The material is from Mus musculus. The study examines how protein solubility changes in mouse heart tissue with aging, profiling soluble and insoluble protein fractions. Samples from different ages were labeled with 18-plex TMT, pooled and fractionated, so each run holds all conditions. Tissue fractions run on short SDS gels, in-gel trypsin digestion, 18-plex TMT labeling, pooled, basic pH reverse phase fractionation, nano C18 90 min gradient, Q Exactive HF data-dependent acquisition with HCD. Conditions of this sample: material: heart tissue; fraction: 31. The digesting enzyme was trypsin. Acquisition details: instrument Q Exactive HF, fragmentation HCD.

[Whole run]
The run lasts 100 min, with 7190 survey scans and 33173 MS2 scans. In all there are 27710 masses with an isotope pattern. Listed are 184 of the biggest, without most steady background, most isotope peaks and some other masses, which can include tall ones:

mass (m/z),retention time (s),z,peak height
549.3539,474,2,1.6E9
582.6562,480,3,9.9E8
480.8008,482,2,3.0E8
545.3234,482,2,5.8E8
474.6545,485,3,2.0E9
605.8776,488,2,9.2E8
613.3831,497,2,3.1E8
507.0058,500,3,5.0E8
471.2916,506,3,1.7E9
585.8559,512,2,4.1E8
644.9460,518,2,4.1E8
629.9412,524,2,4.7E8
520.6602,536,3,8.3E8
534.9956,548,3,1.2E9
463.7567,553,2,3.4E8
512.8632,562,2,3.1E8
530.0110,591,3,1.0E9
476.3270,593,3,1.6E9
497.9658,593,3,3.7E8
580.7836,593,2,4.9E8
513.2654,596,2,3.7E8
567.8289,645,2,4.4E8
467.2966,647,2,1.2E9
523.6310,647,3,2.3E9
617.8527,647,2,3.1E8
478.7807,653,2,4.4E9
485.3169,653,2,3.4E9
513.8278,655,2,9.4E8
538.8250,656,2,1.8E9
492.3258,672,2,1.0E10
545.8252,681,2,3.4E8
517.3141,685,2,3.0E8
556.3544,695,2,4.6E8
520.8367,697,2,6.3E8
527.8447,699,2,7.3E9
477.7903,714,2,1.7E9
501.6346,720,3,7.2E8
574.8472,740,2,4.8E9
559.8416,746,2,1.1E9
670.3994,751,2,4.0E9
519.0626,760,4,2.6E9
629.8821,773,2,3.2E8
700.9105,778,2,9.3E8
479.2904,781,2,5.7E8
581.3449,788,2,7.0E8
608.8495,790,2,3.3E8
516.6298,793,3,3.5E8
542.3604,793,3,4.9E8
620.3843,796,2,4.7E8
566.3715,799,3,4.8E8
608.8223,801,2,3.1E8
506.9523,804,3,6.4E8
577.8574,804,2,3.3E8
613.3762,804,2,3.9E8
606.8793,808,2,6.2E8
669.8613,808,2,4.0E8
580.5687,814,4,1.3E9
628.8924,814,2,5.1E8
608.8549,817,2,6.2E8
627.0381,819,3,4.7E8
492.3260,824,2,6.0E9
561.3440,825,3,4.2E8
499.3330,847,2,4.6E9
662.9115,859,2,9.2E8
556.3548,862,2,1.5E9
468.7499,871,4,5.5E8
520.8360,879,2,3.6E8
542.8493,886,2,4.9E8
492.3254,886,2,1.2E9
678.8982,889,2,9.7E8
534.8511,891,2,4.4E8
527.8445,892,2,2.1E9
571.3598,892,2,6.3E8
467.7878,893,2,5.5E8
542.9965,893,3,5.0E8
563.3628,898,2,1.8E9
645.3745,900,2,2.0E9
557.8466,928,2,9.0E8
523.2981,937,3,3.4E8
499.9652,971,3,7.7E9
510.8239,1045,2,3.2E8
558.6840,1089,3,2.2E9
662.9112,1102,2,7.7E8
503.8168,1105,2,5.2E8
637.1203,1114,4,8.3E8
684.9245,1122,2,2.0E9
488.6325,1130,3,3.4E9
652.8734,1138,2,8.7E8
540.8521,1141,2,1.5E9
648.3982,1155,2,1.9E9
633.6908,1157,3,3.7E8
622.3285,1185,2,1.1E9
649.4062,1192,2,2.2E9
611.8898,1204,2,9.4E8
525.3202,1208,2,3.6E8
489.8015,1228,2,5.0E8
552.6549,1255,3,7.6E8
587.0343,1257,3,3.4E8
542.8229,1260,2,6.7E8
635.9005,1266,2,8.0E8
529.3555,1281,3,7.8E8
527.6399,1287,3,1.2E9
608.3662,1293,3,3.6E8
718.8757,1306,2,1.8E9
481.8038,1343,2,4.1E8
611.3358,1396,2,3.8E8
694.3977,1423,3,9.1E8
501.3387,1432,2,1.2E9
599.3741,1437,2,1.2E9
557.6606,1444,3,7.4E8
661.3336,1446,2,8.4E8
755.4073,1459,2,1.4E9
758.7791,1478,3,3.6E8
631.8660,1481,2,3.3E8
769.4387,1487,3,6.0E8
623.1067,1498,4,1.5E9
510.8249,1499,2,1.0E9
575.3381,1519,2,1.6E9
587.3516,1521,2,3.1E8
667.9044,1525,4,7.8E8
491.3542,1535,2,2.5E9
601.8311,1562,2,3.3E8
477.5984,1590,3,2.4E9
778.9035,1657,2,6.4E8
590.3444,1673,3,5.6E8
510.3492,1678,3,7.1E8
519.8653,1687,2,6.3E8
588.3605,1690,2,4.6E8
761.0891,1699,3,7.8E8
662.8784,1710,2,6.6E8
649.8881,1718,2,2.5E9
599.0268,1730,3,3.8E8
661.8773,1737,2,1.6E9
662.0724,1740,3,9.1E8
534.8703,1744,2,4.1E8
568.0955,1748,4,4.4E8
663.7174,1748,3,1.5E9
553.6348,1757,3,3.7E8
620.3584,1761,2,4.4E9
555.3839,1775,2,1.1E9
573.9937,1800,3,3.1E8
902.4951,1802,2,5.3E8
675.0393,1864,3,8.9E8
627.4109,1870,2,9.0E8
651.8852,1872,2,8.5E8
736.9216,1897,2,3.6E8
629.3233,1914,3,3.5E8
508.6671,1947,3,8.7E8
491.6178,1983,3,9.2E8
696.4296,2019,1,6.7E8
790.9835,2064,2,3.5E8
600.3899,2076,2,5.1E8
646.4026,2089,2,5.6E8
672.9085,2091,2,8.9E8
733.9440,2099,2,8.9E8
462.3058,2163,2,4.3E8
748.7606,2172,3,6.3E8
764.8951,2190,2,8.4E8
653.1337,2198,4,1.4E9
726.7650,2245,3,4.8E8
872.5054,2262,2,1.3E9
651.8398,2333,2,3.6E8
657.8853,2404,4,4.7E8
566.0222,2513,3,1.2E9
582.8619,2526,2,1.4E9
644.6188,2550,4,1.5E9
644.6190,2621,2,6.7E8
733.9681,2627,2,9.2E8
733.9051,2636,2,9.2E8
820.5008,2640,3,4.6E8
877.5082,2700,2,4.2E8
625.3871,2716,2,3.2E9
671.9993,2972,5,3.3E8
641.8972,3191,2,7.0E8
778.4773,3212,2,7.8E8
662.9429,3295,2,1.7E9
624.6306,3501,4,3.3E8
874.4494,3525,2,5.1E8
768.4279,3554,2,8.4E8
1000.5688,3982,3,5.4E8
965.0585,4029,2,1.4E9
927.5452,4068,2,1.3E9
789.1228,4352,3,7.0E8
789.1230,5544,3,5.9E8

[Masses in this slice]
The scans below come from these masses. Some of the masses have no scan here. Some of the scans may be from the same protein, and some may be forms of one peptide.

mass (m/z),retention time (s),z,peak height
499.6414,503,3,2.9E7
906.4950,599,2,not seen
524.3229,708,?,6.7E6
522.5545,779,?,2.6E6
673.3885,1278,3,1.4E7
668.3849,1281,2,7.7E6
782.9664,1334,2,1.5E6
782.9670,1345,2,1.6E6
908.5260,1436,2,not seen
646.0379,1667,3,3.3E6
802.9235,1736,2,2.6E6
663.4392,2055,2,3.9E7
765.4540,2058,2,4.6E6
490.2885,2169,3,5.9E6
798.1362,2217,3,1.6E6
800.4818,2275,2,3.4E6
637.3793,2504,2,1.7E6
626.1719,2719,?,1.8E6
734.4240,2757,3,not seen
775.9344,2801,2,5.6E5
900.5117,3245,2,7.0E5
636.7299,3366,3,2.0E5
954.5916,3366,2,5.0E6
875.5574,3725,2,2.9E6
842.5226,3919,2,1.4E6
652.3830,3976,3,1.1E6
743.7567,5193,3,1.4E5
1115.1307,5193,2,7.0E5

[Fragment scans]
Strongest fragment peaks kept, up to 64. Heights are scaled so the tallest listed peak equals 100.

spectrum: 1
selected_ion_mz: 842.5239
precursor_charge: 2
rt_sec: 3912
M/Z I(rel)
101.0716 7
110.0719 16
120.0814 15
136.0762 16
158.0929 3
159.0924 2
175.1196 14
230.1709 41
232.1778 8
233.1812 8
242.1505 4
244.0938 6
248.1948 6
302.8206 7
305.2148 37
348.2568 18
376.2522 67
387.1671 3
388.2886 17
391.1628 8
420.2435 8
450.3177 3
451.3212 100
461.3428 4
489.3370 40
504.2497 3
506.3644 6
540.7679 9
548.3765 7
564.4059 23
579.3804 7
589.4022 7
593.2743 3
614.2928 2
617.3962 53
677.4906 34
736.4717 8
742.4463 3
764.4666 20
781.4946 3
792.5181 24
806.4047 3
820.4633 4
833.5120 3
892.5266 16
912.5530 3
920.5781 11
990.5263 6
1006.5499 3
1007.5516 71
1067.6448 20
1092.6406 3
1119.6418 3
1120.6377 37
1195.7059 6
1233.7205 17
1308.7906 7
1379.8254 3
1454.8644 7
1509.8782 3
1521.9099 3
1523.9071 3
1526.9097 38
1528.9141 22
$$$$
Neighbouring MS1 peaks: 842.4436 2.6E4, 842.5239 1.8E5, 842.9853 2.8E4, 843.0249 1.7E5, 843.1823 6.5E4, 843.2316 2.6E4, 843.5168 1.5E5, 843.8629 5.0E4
Candidates:
1. [TMTpro]-ALQFQDLIK[TMTpro] (almost certain)
Fragment ions:
| m/z | ion |
|---|---|
| 451.3212 | y1 +K[TMTpro] |
| 564.4059 | y2 +I |
| 677.4906 | y3 +L |
| 792.5181 | y4 +D |
| 920.5781 | y5 +Q |
| 1067.6448 | y6 +F |
| 1195.7059 | y7 +Q |
| 1308.7906 | y8 +L |
| 376.2522 | b1 +[TMTpro]-A |
| 489.3370 | b2 +L |
| 617.3962 | b3 +Q |
| 764.4666 | b4 +F |
| 892.5266 | b5 +Q |
| 1007.5516 | b6 +D |
| 1120.6377 | b7 +L |
| 1233.7205 | b8 +I |
| 990.5263 | b6-NH3 |
| 348.2568 | a1 |
| 461.3428 | a2 |
| 589.4022 | a3 |
| 736.4717 | a4 |
| 1092.6406 | a7 |
| 833.5120 | precursor-H2O++ |
| 242.1505 | internal LQ |
| 244.0938 | internal QD |
| 391.1628 | internal FQD |
| 504.2497 | internal FQDL |
| 101.0716 | immonium Q |
| 120.0814 | immonium F |
| 305.2148 | intact tag |

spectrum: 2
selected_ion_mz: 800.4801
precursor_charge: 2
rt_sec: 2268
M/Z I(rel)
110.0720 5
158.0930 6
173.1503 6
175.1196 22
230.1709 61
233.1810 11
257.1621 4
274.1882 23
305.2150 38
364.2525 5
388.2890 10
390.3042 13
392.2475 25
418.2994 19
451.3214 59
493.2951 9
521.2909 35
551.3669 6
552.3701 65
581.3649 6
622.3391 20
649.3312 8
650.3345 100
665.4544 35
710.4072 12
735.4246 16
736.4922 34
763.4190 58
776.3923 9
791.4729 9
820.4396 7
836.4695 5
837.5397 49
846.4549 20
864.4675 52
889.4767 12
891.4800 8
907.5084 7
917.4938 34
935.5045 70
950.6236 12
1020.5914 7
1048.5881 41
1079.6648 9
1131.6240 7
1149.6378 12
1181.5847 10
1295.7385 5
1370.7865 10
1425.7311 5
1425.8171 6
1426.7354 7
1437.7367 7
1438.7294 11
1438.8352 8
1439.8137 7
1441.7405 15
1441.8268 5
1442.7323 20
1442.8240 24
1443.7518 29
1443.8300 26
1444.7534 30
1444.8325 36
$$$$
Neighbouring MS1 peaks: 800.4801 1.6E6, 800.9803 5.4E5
Candidates:
1. [TMTpro]-SEEITALTK[TMTpro] (almost certain)
Fragment ions:
| m/z | ion |
|---|---|
| 451.3214 | y1 +K[TMTpro] |
| 552.3701 | y2 +T |
| 665.4544 | y3 +L |
| 736.4922 | y4 +A |
| 837.5397 | y5 +T |
| 950.6236 | y6 +I |
| 1079.6648 | y7 +E |
| 392.2475 | b1 +[TMTpro]-S |
| 521.2909 | b2 +E |
| 650.3345 | b3 +E |
| 763.4190 | b4 +I |
| 864.4675 | b5 +T |
| 935.5045 | b6 +A |
| 1048.5881 | b7 +L |
| 1149.6378 | b8 +T |
| 846.4549 | b5-H2O |
| 917.4938 | b6-H2O |
| 1131.6240 | b8-H2O |
| 364.2525 | a1 |
| 493.2951 | a2 |
| 622.3391 | a3 |
| 735.4246 | a4 |
| 836.4695 | a5 |
| 907.5084 | a6 |
| 1020.5914 | a7 |
| 791.4729 | precursor-H2O++ |
| 305.2150 | intact tag |
Probable second peptide in the scan: [TMTpro]-LYEIGAGTSEVR (2+), giving y1 175.1196, y2 274.1882, b2 581.3649, b3 710.4072, y8 776.3923, y9 889.4767, y11 1181.5847

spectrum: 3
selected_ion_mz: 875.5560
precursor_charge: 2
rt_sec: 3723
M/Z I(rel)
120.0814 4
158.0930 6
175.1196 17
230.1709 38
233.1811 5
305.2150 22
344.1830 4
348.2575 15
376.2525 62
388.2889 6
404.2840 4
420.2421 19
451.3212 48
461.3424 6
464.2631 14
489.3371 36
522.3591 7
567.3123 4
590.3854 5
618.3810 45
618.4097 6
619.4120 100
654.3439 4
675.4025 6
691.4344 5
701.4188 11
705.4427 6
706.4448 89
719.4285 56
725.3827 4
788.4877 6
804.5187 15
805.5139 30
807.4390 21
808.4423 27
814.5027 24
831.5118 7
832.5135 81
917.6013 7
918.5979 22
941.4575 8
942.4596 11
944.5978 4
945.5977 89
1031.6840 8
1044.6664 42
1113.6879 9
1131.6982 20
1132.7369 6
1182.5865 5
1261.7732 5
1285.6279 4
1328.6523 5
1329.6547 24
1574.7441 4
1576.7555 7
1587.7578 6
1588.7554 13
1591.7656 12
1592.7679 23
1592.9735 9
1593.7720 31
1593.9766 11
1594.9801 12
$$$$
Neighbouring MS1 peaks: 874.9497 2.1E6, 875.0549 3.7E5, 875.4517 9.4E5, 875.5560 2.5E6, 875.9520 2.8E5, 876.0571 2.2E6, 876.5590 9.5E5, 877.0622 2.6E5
Candidates:
1. [TMTpro]-AIETLLVSPAK[TMTpro] (almost certain)
Fragment ions:
| m/z | ion |
|---|---|
| 451.3212 | y1 +K[TMTpro] |
| 522.3591 | y2 +A |
| 619.4120 | y3 +P |
| 706.4448 | y4 +S |
| 805.5139 | y5 +V |
| 918.5979 | y6 +L |
| 1031.6840 | y7 +L |
| 1132.7369 | y8 +T |
| 1261.7732 | y9 +E |
| 376.2525 | b1 +[TMTpro]-A |
| 489.3371 | b2 +I |
| 618.3810 | b3 +E |
| 719.4285 | b4 +T |
| 832.5135 | b5 +L |
| 945.5977 | b6 +L |
| 1044.6664 | b7 +V |
| 1131.6982 | b8 +S |
| 788.4877 | y5-NH3 |
| 701.4188 | b4-H2O |
| 814.5027 | b5-H2O |
| 1113.6879 | b8-H2O |
| 348.2575 | a1 |
| 461.3424 | a2 |
| 590.3854 | a3 |
| 691.4344 | a4 |
| 804.5187 | a5 |
| 917.6013 | a6 |
| 344.1830 | internal IET |
| 305.2150 | intact tag |
Probable second peptide in the scan: [TMTpro]-DFSATDLTEFAAR (2+), giving y1 175.1196, y4 464.2631, b2 567.3123, b3 654.3439, b4 725.3827, y7 807.4390, b6 941.4575, y12 1328.6523

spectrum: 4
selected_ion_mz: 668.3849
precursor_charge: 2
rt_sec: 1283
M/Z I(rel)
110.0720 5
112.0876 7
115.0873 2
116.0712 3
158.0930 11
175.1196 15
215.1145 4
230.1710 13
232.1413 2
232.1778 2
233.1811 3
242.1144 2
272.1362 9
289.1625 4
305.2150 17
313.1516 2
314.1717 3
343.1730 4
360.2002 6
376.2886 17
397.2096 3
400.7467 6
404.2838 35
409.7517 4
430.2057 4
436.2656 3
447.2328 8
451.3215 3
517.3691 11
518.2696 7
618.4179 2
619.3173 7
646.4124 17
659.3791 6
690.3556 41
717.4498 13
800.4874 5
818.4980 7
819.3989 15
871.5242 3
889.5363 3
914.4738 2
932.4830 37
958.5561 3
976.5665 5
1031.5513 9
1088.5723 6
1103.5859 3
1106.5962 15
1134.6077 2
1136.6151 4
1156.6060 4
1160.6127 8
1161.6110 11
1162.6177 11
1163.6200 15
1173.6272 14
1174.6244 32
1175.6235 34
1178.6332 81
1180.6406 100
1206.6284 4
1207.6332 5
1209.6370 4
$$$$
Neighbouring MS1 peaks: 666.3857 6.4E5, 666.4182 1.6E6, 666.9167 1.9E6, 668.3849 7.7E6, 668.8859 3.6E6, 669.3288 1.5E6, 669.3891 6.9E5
Candidates:
1. [TMTpro]-VLEATASAGGR (almost certain)
Fragment ions:
| m/z | ion |
|---|---|
| 175.1196 | y1 +R |
| 232.1413 | y2 +G |
| 289.1625 | y3 +G |
| 360.2002 | y4 +A |
| 447.2328 | y5 +S |
| 518.2696 | y6 +A |
| 619.3173 | y7 +T |
| 690.3556 | y8 +A |
| 819.3989 | y9 +E |
| 932.4830 | y10 +L |
| 404.2838 | b1 +[TMTpro]-V |
| 517.3691 | b2 +L |
| 646.4124 | b3 +E |
| 717.4498 | b4 +A |
| 818.4980 | b5 +T |
| 889.5363 | b6 +A |
| 976.5665 | b7 +S |
| 158.0930 | y1-NH3 |
| 215.1145 | y2-NH3 |
| 272.1362 | y3-NH3 |
| 343.1730 | y4-NH3 |
| 430.2057 | y5-NH3 |
| 914.4738 | y10-H2O |
| 800.4874 | b5-H2O |
| 871.5242 | b6-H2O |
| 958.5561 | b7-H2O |
| 376.2886 | a1 |
| 618.4179 | a3 |
| 659.3791 | precursor-H2O++ |
| 314.1717 | internal LEA |
| 112.0876 | immonium R-NH3 |
| 305.2150 | intact tag |

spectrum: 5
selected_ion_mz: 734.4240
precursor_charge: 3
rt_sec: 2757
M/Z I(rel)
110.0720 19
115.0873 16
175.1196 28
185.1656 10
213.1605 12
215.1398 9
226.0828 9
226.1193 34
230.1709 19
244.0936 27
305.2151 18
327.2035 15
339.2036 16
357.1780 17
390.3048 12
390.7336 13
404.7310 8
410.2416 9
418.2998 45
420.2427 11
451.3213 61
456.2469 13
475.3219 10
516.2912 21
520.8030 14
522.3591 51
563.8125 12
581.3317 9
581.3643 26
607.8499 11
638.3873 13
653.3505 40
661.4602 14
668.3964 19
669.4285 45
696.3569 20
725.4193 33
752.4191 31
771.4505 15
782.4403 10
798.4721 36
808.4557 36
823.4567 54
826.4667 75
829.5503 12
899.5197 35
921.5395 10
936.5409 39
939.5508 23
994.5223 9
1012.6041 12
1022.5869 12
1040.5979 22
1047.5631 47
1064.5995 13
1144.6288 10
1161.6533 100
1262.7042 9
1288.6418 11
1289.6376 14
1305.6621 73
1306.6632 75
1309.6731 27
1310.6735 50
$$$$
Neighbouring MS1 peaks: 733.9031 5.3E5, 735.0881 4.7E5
Candidates:
1. [TMTpro]-IYSGTLTPQLAVHNINR (almost certain)
Fragment ions:
| m/z | ion |
|---|---|
| 175.1196 | y1 +R |
| 516.2912 | y4 +NIN |
| 653.3505 | y5 +H |
| 752.4191 | y6 +V |
| 823.4567 | y7 +A |
| 936.5409 | y8 +L |
| 1064.5995 | y9 +Q |
| 1161.6533 | y10 +P |
| 581.3317 | y10++ |
| 1262.7042 | y11 +T |
| 418.2998 | b1 +[TMTpro]-I |
| 581.3643 | b2 +Y |
| 668.3964 | b3 +S |
| 725.4193 | b4 +G |
| 826.4667 | b5 +T |
| 939.5508 | b6 +L |
| 1040.5979 | b7 +T |
| 1144.6288 | y10-NH3 |
| 808.4557 | b5-H2O |
| 921.5395 | b6-H2O |
| 1022.5869 | b7-H2O |
| 390.3048 | a1 |
| 798.4721 | a5 |
| 1012.6041 | a7 |
| 215.1398 | internal TL |
| 226.1193 | internal PQ |
| 339.2036 | internal PQL |
| 410.2416 | internal PQLA |
| 110.0720 | immonium H |
| 305.2151 | intact tag |
Probable second peptide in the scan: [TMTpro]-DFELNALNAR (2+), giving b3 696.3569, y7 771.4505, b6 994.5223, y9 1047.5631

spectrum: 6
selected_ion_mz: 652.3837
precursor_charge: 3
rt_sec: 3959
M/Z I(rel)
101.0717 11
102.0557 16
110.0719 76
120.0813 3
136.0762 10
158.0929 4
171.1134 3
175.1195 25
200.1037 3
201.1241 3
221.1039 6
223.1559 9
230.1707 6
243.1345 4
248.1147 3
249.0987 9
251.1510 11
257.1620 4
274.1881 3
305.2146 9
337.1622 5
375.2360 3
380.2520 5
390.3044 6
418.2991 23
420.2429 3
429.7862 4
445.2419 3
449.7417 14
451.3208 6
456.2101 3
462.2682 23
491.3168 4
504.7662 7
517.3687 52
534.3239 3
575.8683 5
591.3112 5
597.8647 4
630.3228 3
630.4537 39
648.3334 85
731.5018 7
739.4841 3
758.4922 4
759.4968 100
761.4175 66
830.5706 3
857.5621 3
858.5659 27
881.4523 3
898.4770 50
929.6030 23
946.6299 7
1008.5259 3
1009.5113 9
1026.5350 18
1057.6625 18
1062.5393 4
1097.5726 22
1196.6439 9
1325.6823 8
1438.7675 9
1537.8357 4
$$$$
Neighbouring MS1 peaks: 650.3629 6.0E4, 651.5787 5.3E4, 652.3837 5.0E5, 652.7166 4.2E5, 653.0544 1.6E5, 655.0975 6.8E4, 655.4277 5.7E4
Candidates:
1. [TMTpro]-LVLEVAQHLGESTVR (almost certain)
Fragment ions:
| m/z | ion |
|---|---|
| 175.1195 | y1 +R |
| 274.1881 | y2 +V |
| 375.2360 | y3 +T |
| 462.2682 | y4 +S |
| 591.3112 | y5 +E |
| 648.3334 | y6 +G |
| 761.4175 | y7 +L |
| 898.4770 | y8 +H |
| 449.7417 | y8++ |
| 1026.5350 | y9 +Q |
| 1097.5726 | y10 +A |
| 1196.6439 | y11 +V |
| 1325.6823 | y12 +E |
| 1438.7675 | y13 +L |
| 1537.8357 | y14 +V |
| 418.2991 | b1 +[TMTpro]-L |
| 517.3687 | b2 +V |
| 630.4537 | b3 +L |
| 759.4968 | b4 +E |
| 858.5659 | b5 +V |
| 929.6030 | b6 +A |
| 1057.6625 | b7 +Q |
| 597.8647 | b8++ +H |
| 158.0929 | y1-NH3 |
| 257.1620 | y2-NH3 |
| 445.2419 | y4-NH3 |
| 630.3228 | y6-H2O |
| 881.4523 | y8-NH3 |
| 1008.5259 | y9-H2O |
| 1009.5113 | y9-NH3 |
| 504.7662 | y9-H2O++ |
| 390.3044 | a1 |
| 731.5018 | a4 |
| 830.5706 | a5 |
| 171.1134 | internal VA |
| 200.1037 | internal AQ |
| 201.1241 | internal TV |
| 223.1559 | internal HL-CO |
| 243.1345 | internal LE |
| 251.1510 | internal HL |
| 337.1622 | internal AQH |
| 101.0717 | immonium Q |
| 102.0557 | immonium E |
| 110.0719 | immonium H |
| 305.2146 | intact tag |

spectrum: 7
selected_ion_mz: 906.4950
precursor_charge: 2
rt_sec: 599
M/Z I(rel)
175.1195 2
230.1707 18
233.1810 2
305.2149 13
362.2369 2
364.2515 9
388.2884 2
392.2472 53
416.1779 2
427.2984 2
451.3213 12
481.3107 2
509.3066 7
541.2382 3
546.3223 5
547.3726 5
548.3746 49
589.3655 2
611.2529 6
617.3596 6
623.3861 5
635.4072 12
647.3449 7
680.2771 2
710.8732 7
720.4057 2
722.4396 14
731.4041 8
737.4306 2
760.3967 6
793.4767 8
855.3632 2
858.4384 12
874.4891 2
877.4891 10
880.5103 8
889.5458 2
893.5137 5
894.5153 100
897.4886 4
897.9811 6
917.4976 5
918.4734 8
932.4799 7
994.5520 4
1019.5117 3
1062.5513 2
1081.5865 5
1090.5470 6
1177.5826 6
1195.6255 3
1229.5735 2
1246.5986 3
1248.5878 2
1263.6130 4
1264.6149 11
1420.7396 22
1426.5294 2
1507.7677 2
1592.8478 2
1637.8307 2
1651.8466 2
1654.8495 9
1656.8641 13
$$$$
Candidates:
1. [TMTpro]-SPGANSNSASSPK[TMTpro] (almost certain)
Fragment ions:
| m/z | ion |
|---|---|
| 451.3213 | y1 +K[TMTpro] |
| 548.3746 | y2 +P |
| 635.4072 | y3 +S |
| 722.4396 | y4 +S |
| 793.4767 | y5 +A |
| 880.5103 | y6 +S |
| 994.5520 | y7 +N |
| 1081.5865 | y8 +S |
| 1195.6255 | y9 +N |
| 1420.7396 | y12 +PGA |
| 710.8732 | y12++ |
| 392.2472 | b1 +[TMTpro]-S |
| 546.3223 | b3 +PG |
| 617.3596 | b4 +A |
| 731.4041 | b5 +N |
| 932.4799 | b7 +SN |
| 1019.5117 | b8 +S |
| 1090.5470 | b9 +A |
| 1177.5826 | b10 +S |
| 1264.6149 | b11 +S |
| 1246.5986 | b11-H2O |
| 364.2515 | a1 |
| 589.3655 | a4 |
| 1062.5513 | a9 |
| 897.4886 | precursor-H2O++ |
| 897.9811 | precursor-NH3++ |
| 541.2382 | internal PGANSN |
| 305.2149 | intact tag |

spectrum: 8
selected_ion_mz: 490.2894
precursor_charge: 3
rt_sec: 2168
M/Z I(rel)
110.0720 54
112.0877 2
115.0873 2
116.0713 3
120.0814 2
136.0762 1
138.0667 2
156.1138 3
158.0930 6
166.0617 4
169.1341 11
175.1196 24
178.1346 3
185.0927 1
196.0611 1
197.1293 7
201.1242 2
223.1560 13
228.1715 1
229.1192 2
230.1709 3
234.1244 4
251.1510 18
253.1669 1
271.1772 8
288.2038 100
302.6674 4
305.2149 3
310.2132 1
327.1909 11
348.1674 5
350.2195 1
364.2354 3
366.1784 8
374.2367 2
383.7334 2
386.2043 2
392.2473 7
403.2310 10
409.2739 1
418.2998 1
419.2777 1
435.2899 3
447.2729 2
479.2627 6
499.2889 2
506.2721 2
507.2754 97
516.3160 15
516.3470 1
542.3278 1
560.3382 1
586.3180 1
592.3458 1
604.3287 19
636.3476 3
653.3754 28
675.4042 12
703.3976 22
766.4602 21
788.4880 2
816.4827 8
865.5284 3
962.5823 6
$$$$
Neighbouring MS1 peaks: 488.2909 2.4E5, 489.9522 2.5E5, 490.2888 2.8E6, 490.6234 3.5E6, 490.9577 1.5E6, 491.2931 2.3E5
Candidates:
1. [TMTpro]-SDPVLHIDLR (almost certain)
Fragment ions:
| m/z | ion |
|---|---|
| 175.1196 | y1 +R |
| 288.2038 | y2 +L |
| 403.2310 | y3 +D |
| 516.3160 | y4 +I |
| 653.3754 | y5 +H |
| 327.1909 | y5++ |
| 766.4602 | y6 +L |
| 383.7334 | y6++ |
| 865.5284 | y7 +V |
| 962.5823 | y8 +P |
| 392.2473 | b1 +[TMTpro]-S |
| 507.2754 | b2 +D |
| 604.3287 | b3 +P |
| 703.3976 | b4 +V |
| 816.4827 | b5 +L |
| 158.0930 | y1-NH3 |
| 271.1772 | y2-NH3 |
| 386.2043 | y3-NH3 |
| 499.2889 | y4-NH3 |
| 636.3476 | y5-NH3 |
| 586.3180 | b3-H2O |
| 675.4042 | a4 |
| 788.4880 | a5 |
| 169.1341 | internal PV-CO |
| 197.1293 | internal PV |
| 201.1242 | internal ID-CO |
| 223.1560 | internal LH-CO |
| 229.1192 | internal ID |
| 251.1510 | internal LH |
| 310.2132 | internal PVL |
| 350.2195 | internal VLH |
| 364.2354 | internal LHI |
| 366.1784 | internal HID |
| 447.2729 | internal PVLH |
| 479.2627 | internal LHID |
| 110.0720 | immonium H |
| 112.0877 | immonium R-NH3 |
| 305.2149 | intact tag |

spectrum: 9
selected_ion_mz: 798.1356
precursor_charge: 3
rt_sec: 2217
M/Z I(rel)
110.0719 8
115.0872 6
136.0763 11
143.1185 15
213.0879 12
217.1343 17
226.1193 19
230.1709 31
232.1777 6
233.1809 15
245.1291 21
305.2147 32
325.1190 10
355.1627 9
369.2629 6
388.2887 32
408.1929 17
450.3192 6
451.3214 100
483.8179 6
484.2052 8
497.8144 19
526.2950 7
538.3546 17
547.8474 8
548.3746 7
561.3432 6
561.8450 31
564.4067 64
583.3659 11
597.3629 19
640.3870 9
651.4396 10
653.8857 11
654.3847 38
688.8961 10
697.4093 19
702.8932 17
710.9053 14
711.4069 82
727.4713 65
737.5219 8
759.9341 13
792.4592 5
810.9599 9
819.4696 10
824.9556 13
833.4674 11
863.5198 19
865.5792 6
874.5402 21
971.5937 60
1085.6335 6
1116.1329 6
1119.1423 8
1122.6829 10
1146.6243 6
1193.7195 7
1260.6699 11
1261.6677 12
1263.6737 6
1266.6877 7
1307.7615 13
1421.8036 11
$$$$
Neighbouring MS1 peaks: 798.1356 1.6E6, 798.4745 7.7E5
Candidates:
1. [TMTpro]-K[TMTpro]QEQANNPFYIK[TMTpro] (almost certain)
Fragment ions:
| m/z | ion |
|---|---|
| 451.3214 | y1 +K[TMTpro] |
| 564.4067 | y2 +I |
| 727.4713 | y3 +Y |
| 874.5402 | y4 +F |
| 971.5937 | y5 +P |
| 1085.6335 | y6 +N |
| 737.5219 | b1 +[TMTpro]-K[TMTpro] |
| 369.2629 | b1++ |
| 865.5792 | b2 +Q |
| 497.8144 | b3++ +E |
| 1122.6829 | b4 +Q |
| 561.8450 | b4++ |
| 1193.7195 | b5 +A |
| 597.3629 | b5++ |
| 1307.7615 | b6 +N |
| 654.3847 | b6++ |
| 1421.8036 | b7 +N |
| 711.4069 | b7++ |
| 759.9341 | b8++ +P |
| 833.4674 | b9++ +F |
| 702.8932 | b7-NH3++ |
| 824.9556 | b9-NH3++ |
| 792.4592 | precursor-NH3+++ |
| 217.1343 | internal PF-CO |
| 245.1291 | internal PF |
| 408.1929 | internal PFY |
| 136.0763 | immonium Y |
| 305.2147 | intact tag |

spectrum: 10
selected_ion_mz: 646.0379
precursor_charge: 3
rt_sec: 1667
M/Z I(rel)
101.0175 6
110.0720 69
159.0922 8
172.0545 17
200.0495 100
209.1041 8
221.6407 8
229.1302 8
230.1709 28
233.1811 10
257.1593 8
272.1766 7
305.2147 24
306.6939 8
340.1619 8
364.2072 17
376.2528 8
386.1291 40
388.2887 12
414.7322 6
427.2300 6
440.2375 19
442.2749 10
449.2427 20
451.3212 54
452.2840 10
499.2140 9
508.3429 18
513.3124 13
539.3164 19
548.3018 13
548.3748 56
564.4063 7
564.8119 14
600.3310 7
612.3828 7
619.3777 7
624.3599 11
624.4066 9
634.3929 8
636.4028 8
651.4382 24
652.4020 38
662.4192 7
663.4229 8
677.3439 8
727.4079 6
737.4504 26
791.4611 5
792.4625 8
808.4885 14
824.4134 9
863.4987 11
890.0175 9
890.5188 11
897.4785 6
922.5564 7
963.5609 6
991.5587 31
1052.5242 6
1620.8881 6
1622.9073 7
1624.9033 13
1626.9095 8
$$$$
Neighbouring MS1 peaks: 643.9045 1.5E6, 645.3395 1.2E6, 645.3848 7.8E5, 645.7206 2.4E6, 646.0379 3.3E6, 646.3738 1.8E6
Candidates:
1. [TMTpro]-FSLPGGQHATQGK[TMTpro] (almost certain)
Fragment ions:
| m/z | ion |
|---|---|
| 451.3212 | y1 +K[TMTpro] |
| 508.3429 | y2 +G |
| 636.4028 | y3 +Q |
| 737.4504 | y4 +T |
| 808.4885 | y5 +A |
| 452.2840 | b1 +[TMTpro]-F |
| 539.3164 | b2 +S |
| 652.4020 | b3 +L |
| 863.4987 | b6 +PGG |
| 991.5587 | b7 +Q |
| 564.8119 | b8++ +H |
| 600.3310 | b9++ +A |
| 619.3777 | y3-NH3 |
| 791.4611 | y5-NH3 |
| 634.3929 | b3-H2O |
| 624.4066 | a3 |
| 963.5609 | a7 |
| 340.1619 | internal PGGQ |
| 110.0720 | immonium H |
| 305.2147 | intact tag |

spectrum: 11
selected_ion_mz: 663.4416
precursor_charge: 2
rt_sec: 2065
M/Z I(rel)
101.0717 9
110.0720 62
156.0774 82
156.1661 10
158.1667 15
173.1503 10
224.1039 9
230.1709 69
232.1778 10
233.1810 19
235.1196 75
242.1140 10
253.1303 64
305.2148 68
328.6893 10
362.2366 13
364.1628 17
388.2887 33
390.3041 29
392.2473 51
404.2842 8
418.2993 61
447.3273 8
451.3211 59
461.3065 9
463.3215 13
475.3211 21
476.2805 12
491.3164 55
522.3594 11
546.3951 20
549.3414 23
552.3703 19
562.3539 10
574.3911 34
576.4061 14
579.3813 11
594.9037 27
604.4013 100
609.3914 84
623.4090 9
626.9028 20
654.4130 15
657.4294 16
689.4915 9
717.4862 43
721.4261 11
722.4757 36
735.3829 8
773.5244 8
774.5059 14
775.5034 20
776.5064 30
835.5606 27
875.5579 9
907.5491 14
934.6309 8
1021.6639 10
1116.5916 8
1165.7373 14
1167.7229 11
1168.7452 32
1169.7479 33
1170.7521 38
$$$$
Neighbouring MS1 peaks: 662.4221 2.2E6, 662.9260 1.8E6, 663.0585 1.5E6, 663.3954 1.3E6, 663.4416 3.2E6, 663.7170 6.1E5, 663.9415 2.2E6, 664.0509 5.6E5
Candidates:
1. [TMTpro]-SVLIGTK[TMTpro] (about even)
2. [TMTpro]-SVLLGTK[TMTpro] (about even)
Mass alone cannot separate the I and L versions.
Fragment ions, taking the likeliest candidate:
| m/z | ion |
|---|---|
| 451.3211 | y1 +K[TMTpro] |
| 552.3703 | y2 +T |
| 609.3914 | y3 +G |
| 722.4757 | y4 +I |
| 835.5606 | y5 +L |
| 934.6309 | y6 +V |
| 392.2473 | b1 +[TMTpro]-S |
| 491.3164 | b2 +V |
| 604.4013 | b3 +L |
| 717.4862 | b4 +I |
| 774.5059 | b5 +G |
| 875.5579 | b6 +T |
| 463.3215 | a2 |
| 576.4061 | a3 |
| 689.4915 | a4 |
| 305.2148 | intact tag |

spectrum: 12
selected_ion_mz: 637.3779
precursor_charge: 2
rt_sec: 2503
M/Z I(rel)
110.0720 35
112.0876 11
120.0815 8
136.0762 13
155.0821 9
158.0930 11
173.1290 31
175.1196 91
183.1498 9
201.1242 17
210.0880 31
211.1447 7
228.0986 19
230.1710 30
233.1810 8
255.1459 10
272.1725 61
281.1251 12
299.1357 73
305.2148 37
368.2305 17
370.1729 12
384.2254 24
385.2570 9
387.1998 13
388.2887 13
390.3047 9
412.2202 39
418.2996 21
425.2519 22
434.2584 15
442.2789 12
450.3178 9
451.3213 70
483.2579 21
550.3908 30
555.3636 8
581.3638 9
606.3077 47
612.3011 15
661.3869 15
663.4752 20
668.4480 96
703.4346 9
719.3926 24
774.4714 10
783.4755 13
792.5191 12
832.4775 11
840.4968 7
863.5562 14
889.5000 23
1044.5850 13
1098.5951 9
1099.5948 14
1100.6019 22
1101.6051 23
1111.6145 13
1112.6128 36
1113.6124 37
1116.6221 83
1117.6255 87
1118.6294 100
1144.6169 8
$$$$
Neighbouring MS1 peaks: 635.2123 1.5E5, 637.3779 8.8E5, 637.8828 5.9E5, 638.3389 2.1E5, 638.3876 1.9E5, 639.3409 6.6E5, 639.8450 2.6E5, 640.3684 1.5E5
Candidates:
1. [TMTpro]-GEDILGPLR (highly likely)
Fragment ions:
| m/z | ion |
|---|---|
| 175.1196 | y1 +R |
| 385.2570 | y3 +PL |
| 442.2789 | y4 +G |
| 555.3636 | y5 +L |
| 668.4480 | y6 +I |
| 783.4755 | y7 +D |
| 606.3077 | b3 +[TMTpro]-GED |
| 719.3926 | b4 +I |
| 832.4775 | b5 +L |
| 889.5000 | b6 +G |
| 158.0930 | y1-NH3 |
| 368.2305 | y3-NH3 |
| 425.2519 | y4-NH3 |
| 112.0876 | immonium R-NH3 |
| 305.2148 | intact tag |

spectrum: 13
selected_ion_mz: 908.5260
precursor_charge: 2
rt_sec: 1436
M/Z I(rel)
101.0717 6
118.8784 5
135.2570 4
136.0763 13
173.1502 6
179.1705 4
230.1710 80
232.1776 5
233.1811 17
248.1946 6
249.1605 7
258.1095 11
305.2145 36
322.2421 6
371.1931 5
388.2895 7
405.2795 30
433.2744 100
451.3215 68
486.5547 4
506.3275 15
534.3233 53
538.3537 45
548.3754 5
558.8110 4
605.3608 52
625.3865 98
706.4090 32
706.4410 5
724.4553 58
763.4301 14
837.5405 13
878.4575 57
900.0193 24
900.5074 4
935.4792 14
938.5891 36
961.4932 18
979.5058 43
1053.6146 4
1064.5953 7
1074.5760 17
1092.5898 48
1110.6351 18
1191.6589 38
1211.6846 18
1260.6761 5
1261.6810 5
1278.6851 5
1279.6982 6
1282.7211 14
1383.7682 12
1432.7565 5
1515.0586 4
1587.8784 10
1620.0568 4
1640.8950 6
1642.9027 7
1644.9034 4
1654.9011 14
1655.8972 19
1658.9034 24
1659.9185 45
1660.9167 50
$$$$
Candidates:
1. [TMTpro]-QTATGDTIVSSK[TMTpro] (almost certain)
Fragment ions:
| m/z | ion |
|---|---|
| 451.3215 | y1 +K[TMTpro] |
| 538.3537 | y2 +S |
| 625.3865 | y3 +S |
| 724.4553 | y4 +V |
| 837.5405 | y5 +I |
| 938.5891 | y6 +T |
| 1053.6146 | y7 +D |
| 1110.6351 | y8 +G |
| 1211.6846 | y9 +T |
| 1282.7211 | y10 +A |
| 1383.7682 | y11 +T |
| 433.2744 | b1 +[TMTpro]-Q |
| 534.3233 | b2 +T |
| 605.3608 | b3 +A |
| 706.4090 | b4 +T |
| 763.4301 | b5 +G |
| 878.4575 | b6 +D |
| 979.5058 | b7 +T |
| 1092.5898 | b8 +I |
| 1191.6589 | b9 +V |
| 1278.6851 | b10 +S |
| 706.4410 | y4-H2O |
| 961.4932 | b7-H2O |
| 1074.5760 | b8-H2O |
| 1260.6761 | b10-H2O |
| 405.2795 | a1 |
| 506.3275 | a2 |
| 1064.5953 | a8 |
| 101.0717 | immonium Q |
| 305.2145 | intact tag |
| 1261.6810 | b10-H2O isotope |
| 1279.6982 | b10 isotope |

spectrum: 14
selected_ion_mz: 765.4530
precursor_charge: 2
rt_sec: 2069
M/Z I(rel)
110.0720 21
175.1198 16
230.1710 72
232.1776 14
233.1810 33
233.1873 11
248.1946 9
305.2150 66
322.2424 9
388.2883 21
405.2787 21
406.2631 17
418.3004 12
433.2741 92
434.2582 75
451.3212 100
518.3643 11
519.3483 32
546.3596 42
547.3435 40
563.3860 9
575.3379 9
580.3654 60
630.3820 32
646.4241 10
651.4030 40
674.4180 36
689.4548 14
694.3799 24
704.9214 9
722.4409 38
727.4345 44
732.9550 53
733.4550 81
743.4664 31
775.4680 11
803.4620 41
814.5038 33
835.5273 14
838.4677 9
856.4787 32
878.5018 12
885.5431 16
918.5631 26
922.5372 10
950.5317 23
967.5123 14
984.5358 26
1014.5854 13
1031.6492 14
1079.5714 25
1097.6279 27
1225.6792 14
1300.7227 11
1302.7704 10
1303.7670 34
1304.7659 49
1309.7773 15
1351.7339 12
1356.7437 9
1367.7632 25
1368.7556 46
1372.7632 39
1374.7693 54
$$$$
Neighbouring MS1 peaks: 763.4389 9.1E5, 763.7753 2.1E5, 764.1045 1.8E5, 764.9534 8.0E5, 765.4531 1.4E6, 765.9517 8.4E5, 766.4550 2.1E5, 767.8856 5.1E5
Candidates:
1. [TMTpro]-QLQEFEK[TMTpro] (highly likely)
Fragment ions:
| m/z | ion |
|---|---|
| 451.3212 | y1 +K[TMTpro] |
| 580.3654 | y2 +E |
| 727.4345 | y3 +F |
| 856.4787 | y4 +E |
| 984.5358 | y5 +Q |
| 1097.6279 | y6 +L |
| 433.2741 | b1 +[TMTpro]-Q |
| 546.3596 | b2 +L |
| 674.4180 | b3 +Q |
| 803.4620 | b4 +E |
| 950.5317 | b5 +F |
| 1079.5714 | b6 +E |
| 838.4677 | y4-H2O |
| 967.5123 | y5-NH3 |
| 405.2787 | a1 |
| 518.3643 | a2 |
| 646.4241 | a3 |
| 775.4680 | a4 |
| 922.5372 | a5 |
| 305.2150 | intact tag |

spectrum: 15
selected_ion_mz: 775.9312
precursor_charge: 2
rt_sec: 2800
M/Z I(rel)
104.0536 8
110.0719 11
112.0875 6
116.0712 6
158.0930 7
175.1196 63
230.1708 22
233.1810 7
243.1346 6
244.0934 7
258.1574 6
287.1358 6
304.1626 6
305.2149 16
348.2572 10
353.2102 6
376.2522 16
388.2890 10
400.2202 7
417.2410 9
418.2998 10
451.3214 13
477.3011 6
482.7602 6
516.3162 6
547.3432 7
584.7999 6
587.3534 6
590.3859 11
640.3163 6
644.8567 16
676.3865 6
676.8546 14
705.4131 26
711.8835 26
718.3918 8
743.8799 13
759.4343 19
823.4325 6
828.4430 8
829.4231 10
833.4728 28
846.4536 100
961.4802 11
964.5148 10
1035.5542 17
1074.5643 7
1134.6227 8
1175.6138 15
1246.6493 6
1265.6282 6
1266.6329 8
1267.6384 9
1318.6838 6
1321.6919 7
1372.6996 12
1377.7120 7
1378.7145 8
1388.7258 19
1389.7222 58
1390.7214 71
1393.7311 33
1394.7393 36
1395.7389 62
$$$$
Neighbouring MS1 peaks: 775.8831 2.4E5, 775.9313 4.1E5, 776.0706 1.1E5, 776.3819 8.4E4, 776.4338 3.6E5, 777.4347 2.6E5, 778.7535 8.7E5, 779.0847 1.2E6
Candidates:
1. [TMTpro]-ATLDQMAVLER (almost certain)
Fragment ions:
| m/z | ion |
|---|---|
| 175.1196 | y1 +R |
| 304.1626 | y2 +E |
| 516.3162 | y4 +VL |
| 587.3534 | y5 +A |
| 718.3918 | y6 +M |
| 846.4536 | y7 +Q |
| 961.4802 | y8 +D |
| 1074.5643 | y9 +L |
| 1175.6138 | y10 +T |
| 376.2522 | b1 +[TMTpro]-A |
| 477.3011 | b2 +T |
| 590.3859 | b3 +L |
| 705.4131 | b4 +D |
| 833.4728 | b5 +Q |
| 964.5148 | b6 +M |
| 1035.5542 | b7 +A |
| 1134.6227 | b8 +V |
| 158.0930 | y1-NH3 |
| 287.1358 | y2-NH3 |
| 400.2202 | y3-NH3 |
| 828.4430 | y7-H2O |
| 829.4231 | y7-NH3 |
| 348.2572 | a1 |
| 243.1346 | internal LE |
| 244.0934 | internal DQ |
| 104.0536 | immonium M |
| 112.0875 | immonium R-NH3 |
| 305.2149 | intact tag |

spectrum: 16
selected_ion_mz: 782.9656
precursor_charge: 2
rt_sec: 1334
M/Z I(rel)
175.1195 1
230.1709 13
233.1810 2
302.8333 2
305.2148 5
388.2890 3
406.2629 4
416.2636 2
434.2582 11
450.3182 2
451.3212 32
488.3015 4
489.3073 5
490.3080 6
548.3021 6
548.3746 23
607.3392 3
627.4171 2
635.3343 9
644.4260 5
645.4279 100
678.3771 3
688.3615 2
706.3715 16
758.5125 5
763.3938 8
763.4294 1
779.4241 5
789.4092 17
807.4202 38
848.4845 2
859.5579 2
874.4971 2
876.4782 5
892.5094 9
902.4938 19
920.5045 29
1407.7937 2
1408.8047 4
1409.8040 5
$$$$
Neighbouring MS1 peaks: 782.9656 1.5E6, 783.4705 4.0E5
Candidates:
1. [TMTpro]-ENSATLPPK[TMTpro] (almost certain)
Fragment ions:
| m/z | ion |
|---|---|
| 451.3212 | y1 +K[TMTpro] |
| 548.3746 | y2 +P |
| 645.4279 | y3 +P |
| 758.5125 | y4 +L |
| 859.5579 | y5 +T |
| 434.2582 | b1 +[TMTpro]-E |
| 548.3021 | b2 +N |
| 635.3343 | b3 +S |
| 706.3715 | b4 +A |
| 807.4202 | b5 +T |
| 920.5045 | b6 +L |
| 627.4171 | y3-H2O |
| 688.3615 | b4-H2O |
| 789.4092 | b5-H2O |
| 902.4938 | b6-H2O |
| 406.2629 | a1 |
| 607.3392 | a3 |
| 678.3771 | a4 |
| 779.4241 | a5 |
| 892.5094 | a6 |
| 305.2148 | intact tag |

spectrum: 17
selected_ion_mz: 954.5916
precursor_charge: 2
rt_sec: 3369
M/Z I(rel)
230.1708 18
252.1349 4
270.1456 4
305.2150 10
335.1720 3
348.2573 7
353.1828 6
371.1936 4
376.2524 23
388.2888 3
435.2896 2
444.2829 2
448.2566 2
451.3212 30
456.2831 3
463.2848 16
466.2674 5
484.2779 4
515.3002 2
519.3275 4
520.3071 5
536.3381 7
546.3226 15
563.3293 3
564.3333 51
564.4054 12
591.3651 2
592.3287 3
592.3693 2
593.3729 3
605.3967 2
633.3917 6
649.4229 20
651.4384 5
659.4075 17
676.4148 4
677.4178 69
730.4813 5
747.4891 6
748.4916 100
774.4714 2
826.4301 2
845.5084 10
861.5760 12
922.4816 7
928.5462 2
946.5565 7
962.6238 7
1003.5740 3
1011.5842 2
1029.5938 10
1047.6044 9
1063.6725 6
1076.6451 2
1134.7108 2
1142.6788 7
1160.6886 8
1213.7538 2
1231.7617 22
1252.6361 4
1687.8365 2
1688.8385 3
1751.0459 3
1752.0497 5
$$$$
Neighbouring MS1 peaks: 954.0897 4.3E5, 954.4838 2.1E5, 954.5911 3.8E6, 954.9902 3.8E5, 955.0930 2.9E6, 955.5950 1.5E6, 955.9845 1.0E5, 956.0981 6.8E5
Candidates:
1. [TMTpro]-ASTLPATTLPSLK[TMTpro] (almost certain)
Fragment ions:
| m/z | ion |
|---|---|
| 451.3212 | y1 +K[TMTpro] |
| 564.4054 | y2 +L |
| 651.4384 | y3 +S |
| 748.4916 | y4 +P |
| 861.5760 | y5 +L |
| 962.6238 | y6 +T |
| 1063.6725 | y7 +T |
| 1134.7108 | y8 +A |
| 1231.7617 | y9 +P |
| 376.2524 | b1 +[TMTpro]-A |
| 463.2848 | b2 +S |
| 564.3333 | b3 +T |
| 677.4178 | b4 +L |
| 774.4714 | b5 +P |
| 845.5084 | b6 +A |
| 946.5565 | b7 +T |
| 1047.6044 | b8 +T |
| 1160.6886 | b9 +L |
| 730.4813 | y4-H2O |
| 1213.7538 | y9-H2O |
| 546.3226 | b3-H2O |
| 659.4075 | b4-H2O |
| 928.5462 | b7-H2O |
| 1029.5938 | b8-H2O |
| 1142.6788 | b9-H2O |
| 348.2573 | a1 |
| 435.2896 | a2 |
| 536.3381 | a3 |
| 649.4229 | a4 |
| 252.1349 | internal PAT-H2O |
| 270.1456 | internal PAT |
| 371.1936 | internal PATT |
| 484.2779 | internal PATTL |
| 305.2150 | intact tag |

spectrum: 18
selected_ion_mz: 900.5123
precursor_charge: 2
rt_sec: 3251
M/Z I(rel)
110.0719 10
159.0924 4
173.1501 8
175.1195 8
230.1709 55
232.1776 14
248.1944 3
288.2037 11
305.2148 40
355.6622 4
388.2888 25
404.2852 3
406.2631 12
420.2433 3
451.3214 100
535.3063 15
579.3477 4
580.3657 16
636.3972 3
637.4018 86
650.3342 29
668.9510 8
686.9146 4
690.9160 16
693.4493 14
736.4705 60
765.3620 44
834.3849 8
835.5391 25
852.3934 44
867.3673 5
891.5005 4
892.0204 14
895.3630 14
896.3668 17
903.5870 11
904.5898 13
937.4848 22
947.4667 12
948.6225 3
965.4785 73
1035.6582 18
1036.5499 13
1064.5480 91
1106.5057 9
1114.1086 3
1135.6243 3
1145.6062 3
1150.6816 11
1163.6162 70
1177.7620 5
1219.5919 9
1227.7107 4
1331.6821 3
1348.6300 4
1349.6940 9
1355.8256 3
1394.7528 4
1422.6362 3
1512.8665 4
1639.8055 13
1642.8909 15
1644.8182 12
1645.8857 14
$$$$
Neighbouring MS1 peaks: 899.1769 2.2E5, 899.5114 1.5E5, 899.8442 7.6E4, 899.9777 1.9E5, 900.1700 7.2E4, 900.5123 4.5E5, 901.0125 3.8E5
Candidates:
1. [TMTpro]-TEDDSLVVWK[TMTpro] (almost certain)
Fragment ions:
| m/z | ion |
|---|---|
| 451.3214 | y1 +K[TMTpro] |
| 637.4018 | y2 +W |
| 736.4705 | y3 +V |
| 835.5391 | y4 +V |
| 948.6225 | y5 +L |
| 1035.6582 | y6 +S |
| 1150.6816 | y7 +D |
| 1394.7528 | y9 +ED |
| 406.2631 | b1 +[TMTpro]-T |
| 535.3063 | b2 +E |
| 650.3342 | b3 +D |
| 765.3620 | b4 +D |
| 852.3934 | b5 +S |
| 965.4785 | b6 +L |
| 1064.5480 | b7 +V |
| 1163.6162 | b8 +V |
| 1349.6940 | b9 +W |
| 834.3849 | b5-H2O |
| 947.4667 | b6-H2O |
| 1145.6062 | b8-H2O |
| 1331.6821 | b9-H2O |
| 937.4848 | a6 |
| 1036.5499 | a7 |
| 1135.6243 | a8 |
| 891.5005 | precursor-H2O++ |
| 159.0924 | immonium W |
| 305.2148 | intact tag |

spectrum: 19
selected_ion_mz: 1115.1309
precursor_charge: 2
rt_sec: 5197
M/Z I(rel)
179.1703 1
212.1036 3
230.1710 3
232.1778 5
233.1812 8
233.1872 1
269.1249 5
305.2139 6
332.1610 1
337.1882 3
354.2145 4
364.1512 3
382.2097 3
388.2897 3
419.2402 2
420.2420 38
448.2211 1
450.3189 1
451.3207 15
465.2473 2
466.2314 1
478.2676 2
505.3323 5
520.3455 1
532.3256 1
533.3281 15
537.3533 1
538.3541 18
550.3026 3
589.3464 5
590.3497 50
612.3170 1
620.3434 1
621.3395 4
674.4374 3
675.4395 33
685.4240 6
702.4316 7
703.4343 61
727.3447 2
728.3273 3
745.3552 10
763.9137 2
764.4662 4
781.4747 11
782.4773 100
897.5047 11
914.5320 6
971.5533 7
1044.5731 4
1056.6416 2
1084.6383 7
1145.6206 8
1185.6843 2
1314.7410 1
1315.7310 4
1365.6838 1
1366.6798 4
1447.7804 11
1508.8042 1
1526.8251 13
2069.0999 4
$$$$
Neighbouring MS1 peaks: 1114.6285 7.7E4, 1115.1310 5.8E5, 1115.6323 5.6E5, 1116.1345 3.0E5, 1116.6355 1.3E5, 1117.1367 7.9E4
Candidates:
1. [TMTpro]-DIGLPNGLTFDPFSK[TMTpro] (almost certain)
Fragment ions:
| m/z | ion |
|---|---|
| 451.3207 | y1 +K[TMTpro] |
| 538.3541 | y2 +S |
| 685.4240 | y3 +F |
| 782.4773 | y4 +P |
| 897.5047 | y5 +D |
| 1044.5731 | y6 +F |
| 1145.6206 | y7 +T |
| 1315.7310 | y9 +GL |
| 1526.8251 | y11 +PN |
| 763.9137 | y11++ |
| 420.2420 | b1 +[TMTpro]-D |
| 533.3281 | b2 +I |
| 590.3497 | b3 +G |
| 703.4343 | b4 +L |
| 914.5320 | b6 +PN |
| 971.5533 | b7 +G |
| 1084.6383 | b8 +L |
| 1185.6843 | b9 +T |
| 1447.7804 | b11 +FD |
| 520.3455 | y2-H2O |
| 764.4662 | y4-H2O |
| 621.3395 | y8-NH3++ |
| 1508.8042 | y11-H2O |
| 1314.7410 | b10-H2O |
| 505.3323 | a2 |
| 675.4395 | a4 |
| 1056.6416 | a8 |
| 212.1036 | internal PN |
| 269.1249 | internal PNG |
| 332.1610 | internal PFS |
| 364.1512 | internal TFD |
| 382.2097 | internal GLPN |
| 305.2139 | intact tag |

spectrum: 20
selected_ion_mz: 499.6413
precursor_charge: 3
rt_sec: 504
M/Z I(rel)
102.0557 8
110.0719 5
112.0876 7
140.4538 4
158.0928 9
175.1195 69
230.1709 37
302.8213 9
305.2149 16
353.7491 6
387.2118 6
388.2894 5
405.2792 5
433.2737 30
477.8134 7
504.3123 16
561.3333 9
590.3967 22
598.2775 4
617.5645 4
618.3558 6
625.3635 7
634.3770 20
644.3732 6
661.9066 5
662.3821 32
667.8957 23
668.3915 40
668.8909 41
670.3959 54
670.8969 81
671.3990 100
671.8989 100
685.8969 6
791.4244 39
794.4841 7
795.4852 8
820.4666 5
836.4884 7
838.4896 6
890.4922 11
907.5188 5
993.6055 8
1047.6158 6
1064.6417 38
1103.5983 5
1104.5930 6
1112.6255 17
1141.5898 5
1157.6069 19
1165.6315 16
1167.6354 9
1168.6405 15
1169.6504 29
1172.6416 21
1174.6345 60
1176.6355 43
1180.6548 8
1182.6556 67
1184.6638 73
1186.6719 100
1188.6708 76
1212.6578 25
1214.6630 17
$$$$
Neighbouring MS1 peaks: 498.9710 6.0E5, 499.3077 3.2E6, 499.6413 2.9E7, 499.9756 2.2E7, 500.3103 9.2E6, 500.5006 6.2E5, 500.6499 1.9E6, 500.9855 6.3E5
Candidates:
1. [TMTpro]-QAGTEVK[TMTpro]R (almost certain)
Fragment ions:
| m/z | ion |
|---|---|
| 175.1195 | y1 +R |
| 353.7491 | y3++ +VK[TMTpro] |
| 993.6055 | y6 +GTE |
| 1064.6417 | y7 +A |
| 433.2737 | b1 +[TMTpro]-Q |
| 504.3123 | b2 +A |
| 561.3333 | b3 +G |
| 662.3821 | b4 +T |
| 791.4244 | b5 +E |
| 890.4922 | b6 +V |
| 661.9066 | b7++ +K[TMTpro] |
| 158.0928 | y1-NH3 |
| 590.3967 | y2-NH3 |
| 1047.6158 | y7-NH3 |
| 644.3732 | b4-H2O |
| 405.2792 | a1 |
| 102.0557 | immonium E |
| 112.0876 | immonium R-NH3 |
| 305.2149 | intact tag |

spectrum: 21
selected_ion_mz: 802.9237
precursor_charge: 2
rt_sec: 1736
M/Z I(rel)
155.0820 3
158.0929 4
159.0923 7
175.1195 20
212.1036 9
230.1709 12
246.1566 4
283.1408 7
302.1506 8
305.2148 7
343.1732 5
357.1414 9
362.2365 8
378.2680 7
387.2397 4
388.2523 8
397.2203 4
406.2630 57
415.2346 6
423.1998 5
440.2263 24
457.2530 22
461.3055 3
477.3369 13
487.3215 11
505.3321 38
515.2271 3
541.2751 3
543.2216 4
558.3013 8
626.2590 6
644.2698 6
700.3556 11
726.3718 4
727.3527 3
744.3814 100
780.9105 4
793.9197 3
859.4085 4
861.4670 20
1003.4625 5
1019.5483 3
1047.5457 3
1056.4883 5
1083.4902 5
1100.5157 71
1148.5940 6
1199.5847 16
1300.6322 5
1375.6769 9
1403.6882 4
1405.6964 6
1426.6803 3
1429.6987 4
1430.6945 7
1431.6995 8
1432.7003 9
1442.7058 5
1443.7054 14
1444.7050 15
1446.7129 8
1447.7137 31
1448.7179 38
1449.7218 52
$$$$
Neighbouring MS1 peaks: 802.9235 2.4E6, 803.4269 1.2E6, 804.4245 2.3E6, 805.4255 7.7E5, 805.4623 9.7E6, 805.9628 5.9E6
Candidates:
1. [TMTpro]-TVPGSDWTPNAR (almost certain)
Fragment ions:
| m/z | ion |
|---|---|
| 175.1195 | y1 +R |
| 246.1566 | y2 +A |
| 457.2530 | y4 +PN |
| 558.3013 | y5 +T |
| 744.3814 | y6 +W |
| 859.4085 | y7 +D |
| 1003.4625 | y9 +GS |
| 1100.5157 | y10 +P |
| 1199.5847 | y11 +V |
| 406.2630 | b1 +[TMTpro]-T |
| 505.3321 | b2 +V |
| 861.4670 | b6 |
| 1047.5457 | b7 +W |
| 1148.5940 | b8 +T |
| 158.0929 | y1-NH3 |
| 343.1732 | y3-NH3 |
| 440.2263 | y4-NH3 |
| 541.2751 | y5-NH3 |
| 726.3718 | y6-H2O |
| 727.3527 | y6-NH3 |
| 1083.4902 | y10-NH3 |
| 487.3215 | b2-H2O |
| 378.2680 | a1 |
| 477.3369 | a2 |
| 1019.5483 | a7 |
| 793.9197 | precursor-H2O++ |
| 155.0820 | internal PG |
| 212.1036 | internal PN |
| 283.1408 | internal PNA |
| 357.1414 | internal PGSD |
| 543.2216 | internal PGSDW |
| 644.2698 | internal PGSDWT |
| 159.0923 | immonium W |
| 305.2148 | intact tag |

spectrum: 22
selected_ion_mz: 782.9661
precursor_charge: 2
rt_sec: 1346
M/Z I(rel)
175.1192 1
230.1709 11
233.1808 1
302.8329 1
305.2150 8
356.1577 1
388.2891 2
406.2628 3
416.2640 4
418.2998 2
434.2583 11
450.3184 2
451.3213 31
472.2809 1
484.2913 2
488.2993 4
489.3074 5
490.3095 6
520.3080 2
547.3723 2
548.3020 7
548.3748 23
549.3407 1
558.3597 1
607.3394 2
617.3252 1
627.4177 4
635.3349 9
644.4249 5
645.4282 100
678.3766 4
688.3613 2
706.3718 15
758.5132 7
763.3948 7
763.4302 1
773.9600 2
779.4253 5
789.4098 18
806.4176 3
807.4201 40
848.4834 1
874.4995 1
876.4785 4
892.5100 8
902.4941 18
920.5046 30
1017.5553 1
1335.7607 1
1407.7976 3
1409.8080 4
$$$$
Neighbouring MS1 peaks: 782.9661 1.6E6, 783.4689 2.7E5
The same precursor as scan 16 and at about the same time. The peaks in common include that scan's b3, b4, b5, b6, y1, y2, y3 and y4.
Candidates:
1. [TMTpro]-ENSATLPPK[TMTpro] (almost certain)
Fragment ions:
| m/z | ion |
|---|---|
| 451.3213 | y1 +K[TMTpro] |
| 548.3748 | y2 +P |
| 645.4282 | y3 +P |
| 758.5132 | y4 +L |
| 434.2583 | b1 +[TMTpro]-E |
| 548.3020 | b2 +N |
| 635.3349 | b3 +S |
| 706.3718 | b4 +A |
| 807.4201 | b5 +T |
| 920.5046 | b6 +L |
| 1017.5553 | b7 +P |
| 627.4177 | y3-H2O |
| 617.3252 | b3-H2O |
| 688.3613 | b4-H2O |
| 789.4098 | b5-H2O |
| 902.4941 | b6-H2O |
| 406.2628 | a1 |
| 520.3080 | a2 |
| 607.3394 | a3 |
| 678.3766 | a4 |
| 779.4253 | a5 |
| 892.5100 | a6 |
| 773.9600 | precursor-H2O++ |
| 305.2150 | intact tag |

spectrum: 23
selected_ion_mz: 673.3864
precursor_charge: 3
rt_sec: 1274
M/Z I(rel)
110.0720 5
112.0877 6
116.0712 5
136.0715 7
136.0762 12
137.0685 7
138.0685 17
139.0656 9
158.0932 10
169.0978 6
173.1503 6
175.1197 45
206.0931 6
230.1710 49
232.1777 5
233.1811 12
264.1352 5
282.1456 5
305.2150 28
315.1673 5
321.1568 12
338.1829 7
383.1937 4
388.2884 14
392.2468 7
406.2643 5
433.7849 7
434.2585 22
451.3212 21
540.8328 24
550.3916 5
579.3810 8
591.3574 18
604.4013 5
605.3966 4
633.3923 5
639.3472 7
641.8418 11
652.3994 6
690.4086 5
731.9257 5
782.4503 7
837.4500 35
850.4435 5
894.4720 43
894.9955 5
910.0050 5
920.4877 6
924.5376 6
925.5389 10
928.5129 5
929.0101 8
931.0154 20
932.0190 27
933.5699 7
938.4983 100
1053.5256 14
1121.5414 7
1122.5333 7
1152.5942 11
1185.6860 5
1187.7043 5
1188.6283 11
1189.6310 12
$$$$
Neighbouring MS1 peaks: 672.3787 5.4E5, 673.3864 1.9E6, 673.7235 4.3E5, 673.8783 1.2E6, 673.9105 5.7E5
Candidates:
1. [TMTpro]-EK[TMTpro]VDTPTTTVYR (almost certain)
Fragment ions:
| m/z | ion |
|---|---|
| 175.1197 | y1 +R |
| 338.1829 | y2 +Y |
| 639.3472 | y5 +TTV |
| 837.4500 | y7 +PT |
| 938.4983 | y8 +T |
| 1053.5256 | y9 +D |
| 1152.5942 | y10 +V |
| 434.2585 | b1 +[TMTpro]-E |
| 433.7849 | b2++ +K[TMTpro] |
| 540.8328 | b4++ +VD |
| 591.3574 | b5++ +T |
| 690.4086 | b7++ +PT |
| 158.0932 | y1-NH3 |
| 321.1568 | y2-NH3 |
| 920.4877 | y8-H2O |
| 731.9257 | b8-H2O++ |
| 782.4503 | b9-H2O++ |
| 406.2643 | a1 |
| 112.0877 | immonium R-NH3 |
| 136.0762 | immonium Y |
| 305.2150 | intact tag |

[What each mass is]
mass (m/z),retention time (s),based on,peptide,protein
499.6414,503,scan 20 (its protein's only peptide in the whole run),[TMTpro]-QAGTEVK[TMTpro]R,Ubxn4 (rests on one peptide)
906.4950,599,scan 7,[TMTpro]-SPGANSNSASSPK[TMTpro],Naca
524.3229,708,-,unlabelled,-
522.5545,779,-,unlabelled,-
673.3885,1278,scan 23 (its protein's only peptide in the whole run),[TMTpro]-EK[TMTpro]VDTPTTTVYR,Tars3 (rests on one peptide)
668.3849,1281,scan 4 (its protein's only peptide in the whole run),[TMTpro]-VLEATASAGGR,Paox (rests on one peptide)
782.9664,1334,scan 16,[TMTpro]-ENSATLPPK[TMTpro],Naca
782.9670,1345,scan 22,[TMTpro]-ENSATLPPK[TMTpro],Naca
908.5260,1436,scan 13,[TMTpro]-QTATGDTIVSSK[TMTpro],Gfm2
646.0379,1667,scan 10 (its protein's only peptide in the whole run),[TMTpro]-FSLPGGQHATQGK[TMTpro],Lmf1 (rests on one peptide)
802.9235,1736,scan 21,[TMTpro]-TVPGSDWTPNAR,Mars1
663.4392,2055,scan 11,[TMTpro]-SVLIGTK[TMTpro] (I or L uncertain),Plin4
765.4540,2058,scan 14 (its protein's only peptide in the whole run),[TMTpro]-QLQEFEK[TMTpro],Dusp22 (rests on one peptide)
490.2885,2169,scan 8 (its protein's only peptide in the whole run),[TMTpro]-SDPVLHIDLR,Ppcdc (rests on one peptide)
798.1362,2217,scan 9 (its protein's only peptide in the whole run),[TMTpro]-K[TMTpro]QEQANNPFYIK[TMTpro],Ap3d1 (rests on one peptide)
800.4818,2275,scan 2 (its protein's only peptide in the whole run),[TMTpro]-SEEITALTK[TMTpro],Ampd3 (rests on one peptide)
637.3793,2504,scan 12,[TMTpro]-GEDILGPLR,Mars1
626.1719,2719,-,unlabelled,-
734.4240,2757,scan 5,[TMTpro]-IYSGTLTPQLAVHNINR,Gfm2
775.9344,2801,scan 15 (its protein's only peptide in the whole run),[TMTpro]-ATLDQMAVLER,Crocc (rests on one peptide)
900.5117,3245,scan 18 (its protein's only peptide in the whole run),[TMTpro]-TEDDSLVVWK[TMTpro],Nek9 (rests on one peptide)
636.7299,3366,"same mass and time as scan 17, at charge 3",[TMTpro]-ASTLPATTLPSLK[TMTpro],Naca
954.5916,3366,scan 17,[TMTpro]-ASTLPATTLPSLK[TMTpro],Naca
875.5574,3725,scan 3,[TMTpro]-AIETLLVSPAK[TMTpro],Naca
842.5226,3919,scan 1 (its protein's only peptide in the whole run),[TMTpro]-ALQFQDLIK[TMTpro],Igtp (rests on one peptide)
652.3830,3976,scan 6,[TMTpro]-LVLEVAQHLGESTVR,Atp5f1b
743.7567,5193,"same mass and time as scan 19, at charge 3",[TMTpro]-DIGLPNGLTFDPFSK[TMTpro],Nid2
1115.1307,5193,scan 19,[TMTpro]-DIGLPNGLTFDPFSK[TMTpro],Nid2

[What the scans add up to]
- Scans 3, 7, 16, 17 and 22: 4 peptides of Nascent polypeptide-associated complex subunit alpha, muscle-specific form (Naca, P70670). These scans cover residues 1220-1228, 1726-1738, 1807-1819 and 1852-1862 of its 2187 residues.
- Scans 5 and 13: 2 peptides of Ribosome-releasing factor 2, mitochondrial (Gfm2, Q8R2Q4). These scans cover residues 388-404 and 440-451 of its 779 residues.
- Scans 12 and 21: 2 peptides of Methionine--tRNA ligase, cytoplasmic (Mars1, Q68FL6). These scans cover residues 110-118 and 470-481 of its 902 residues.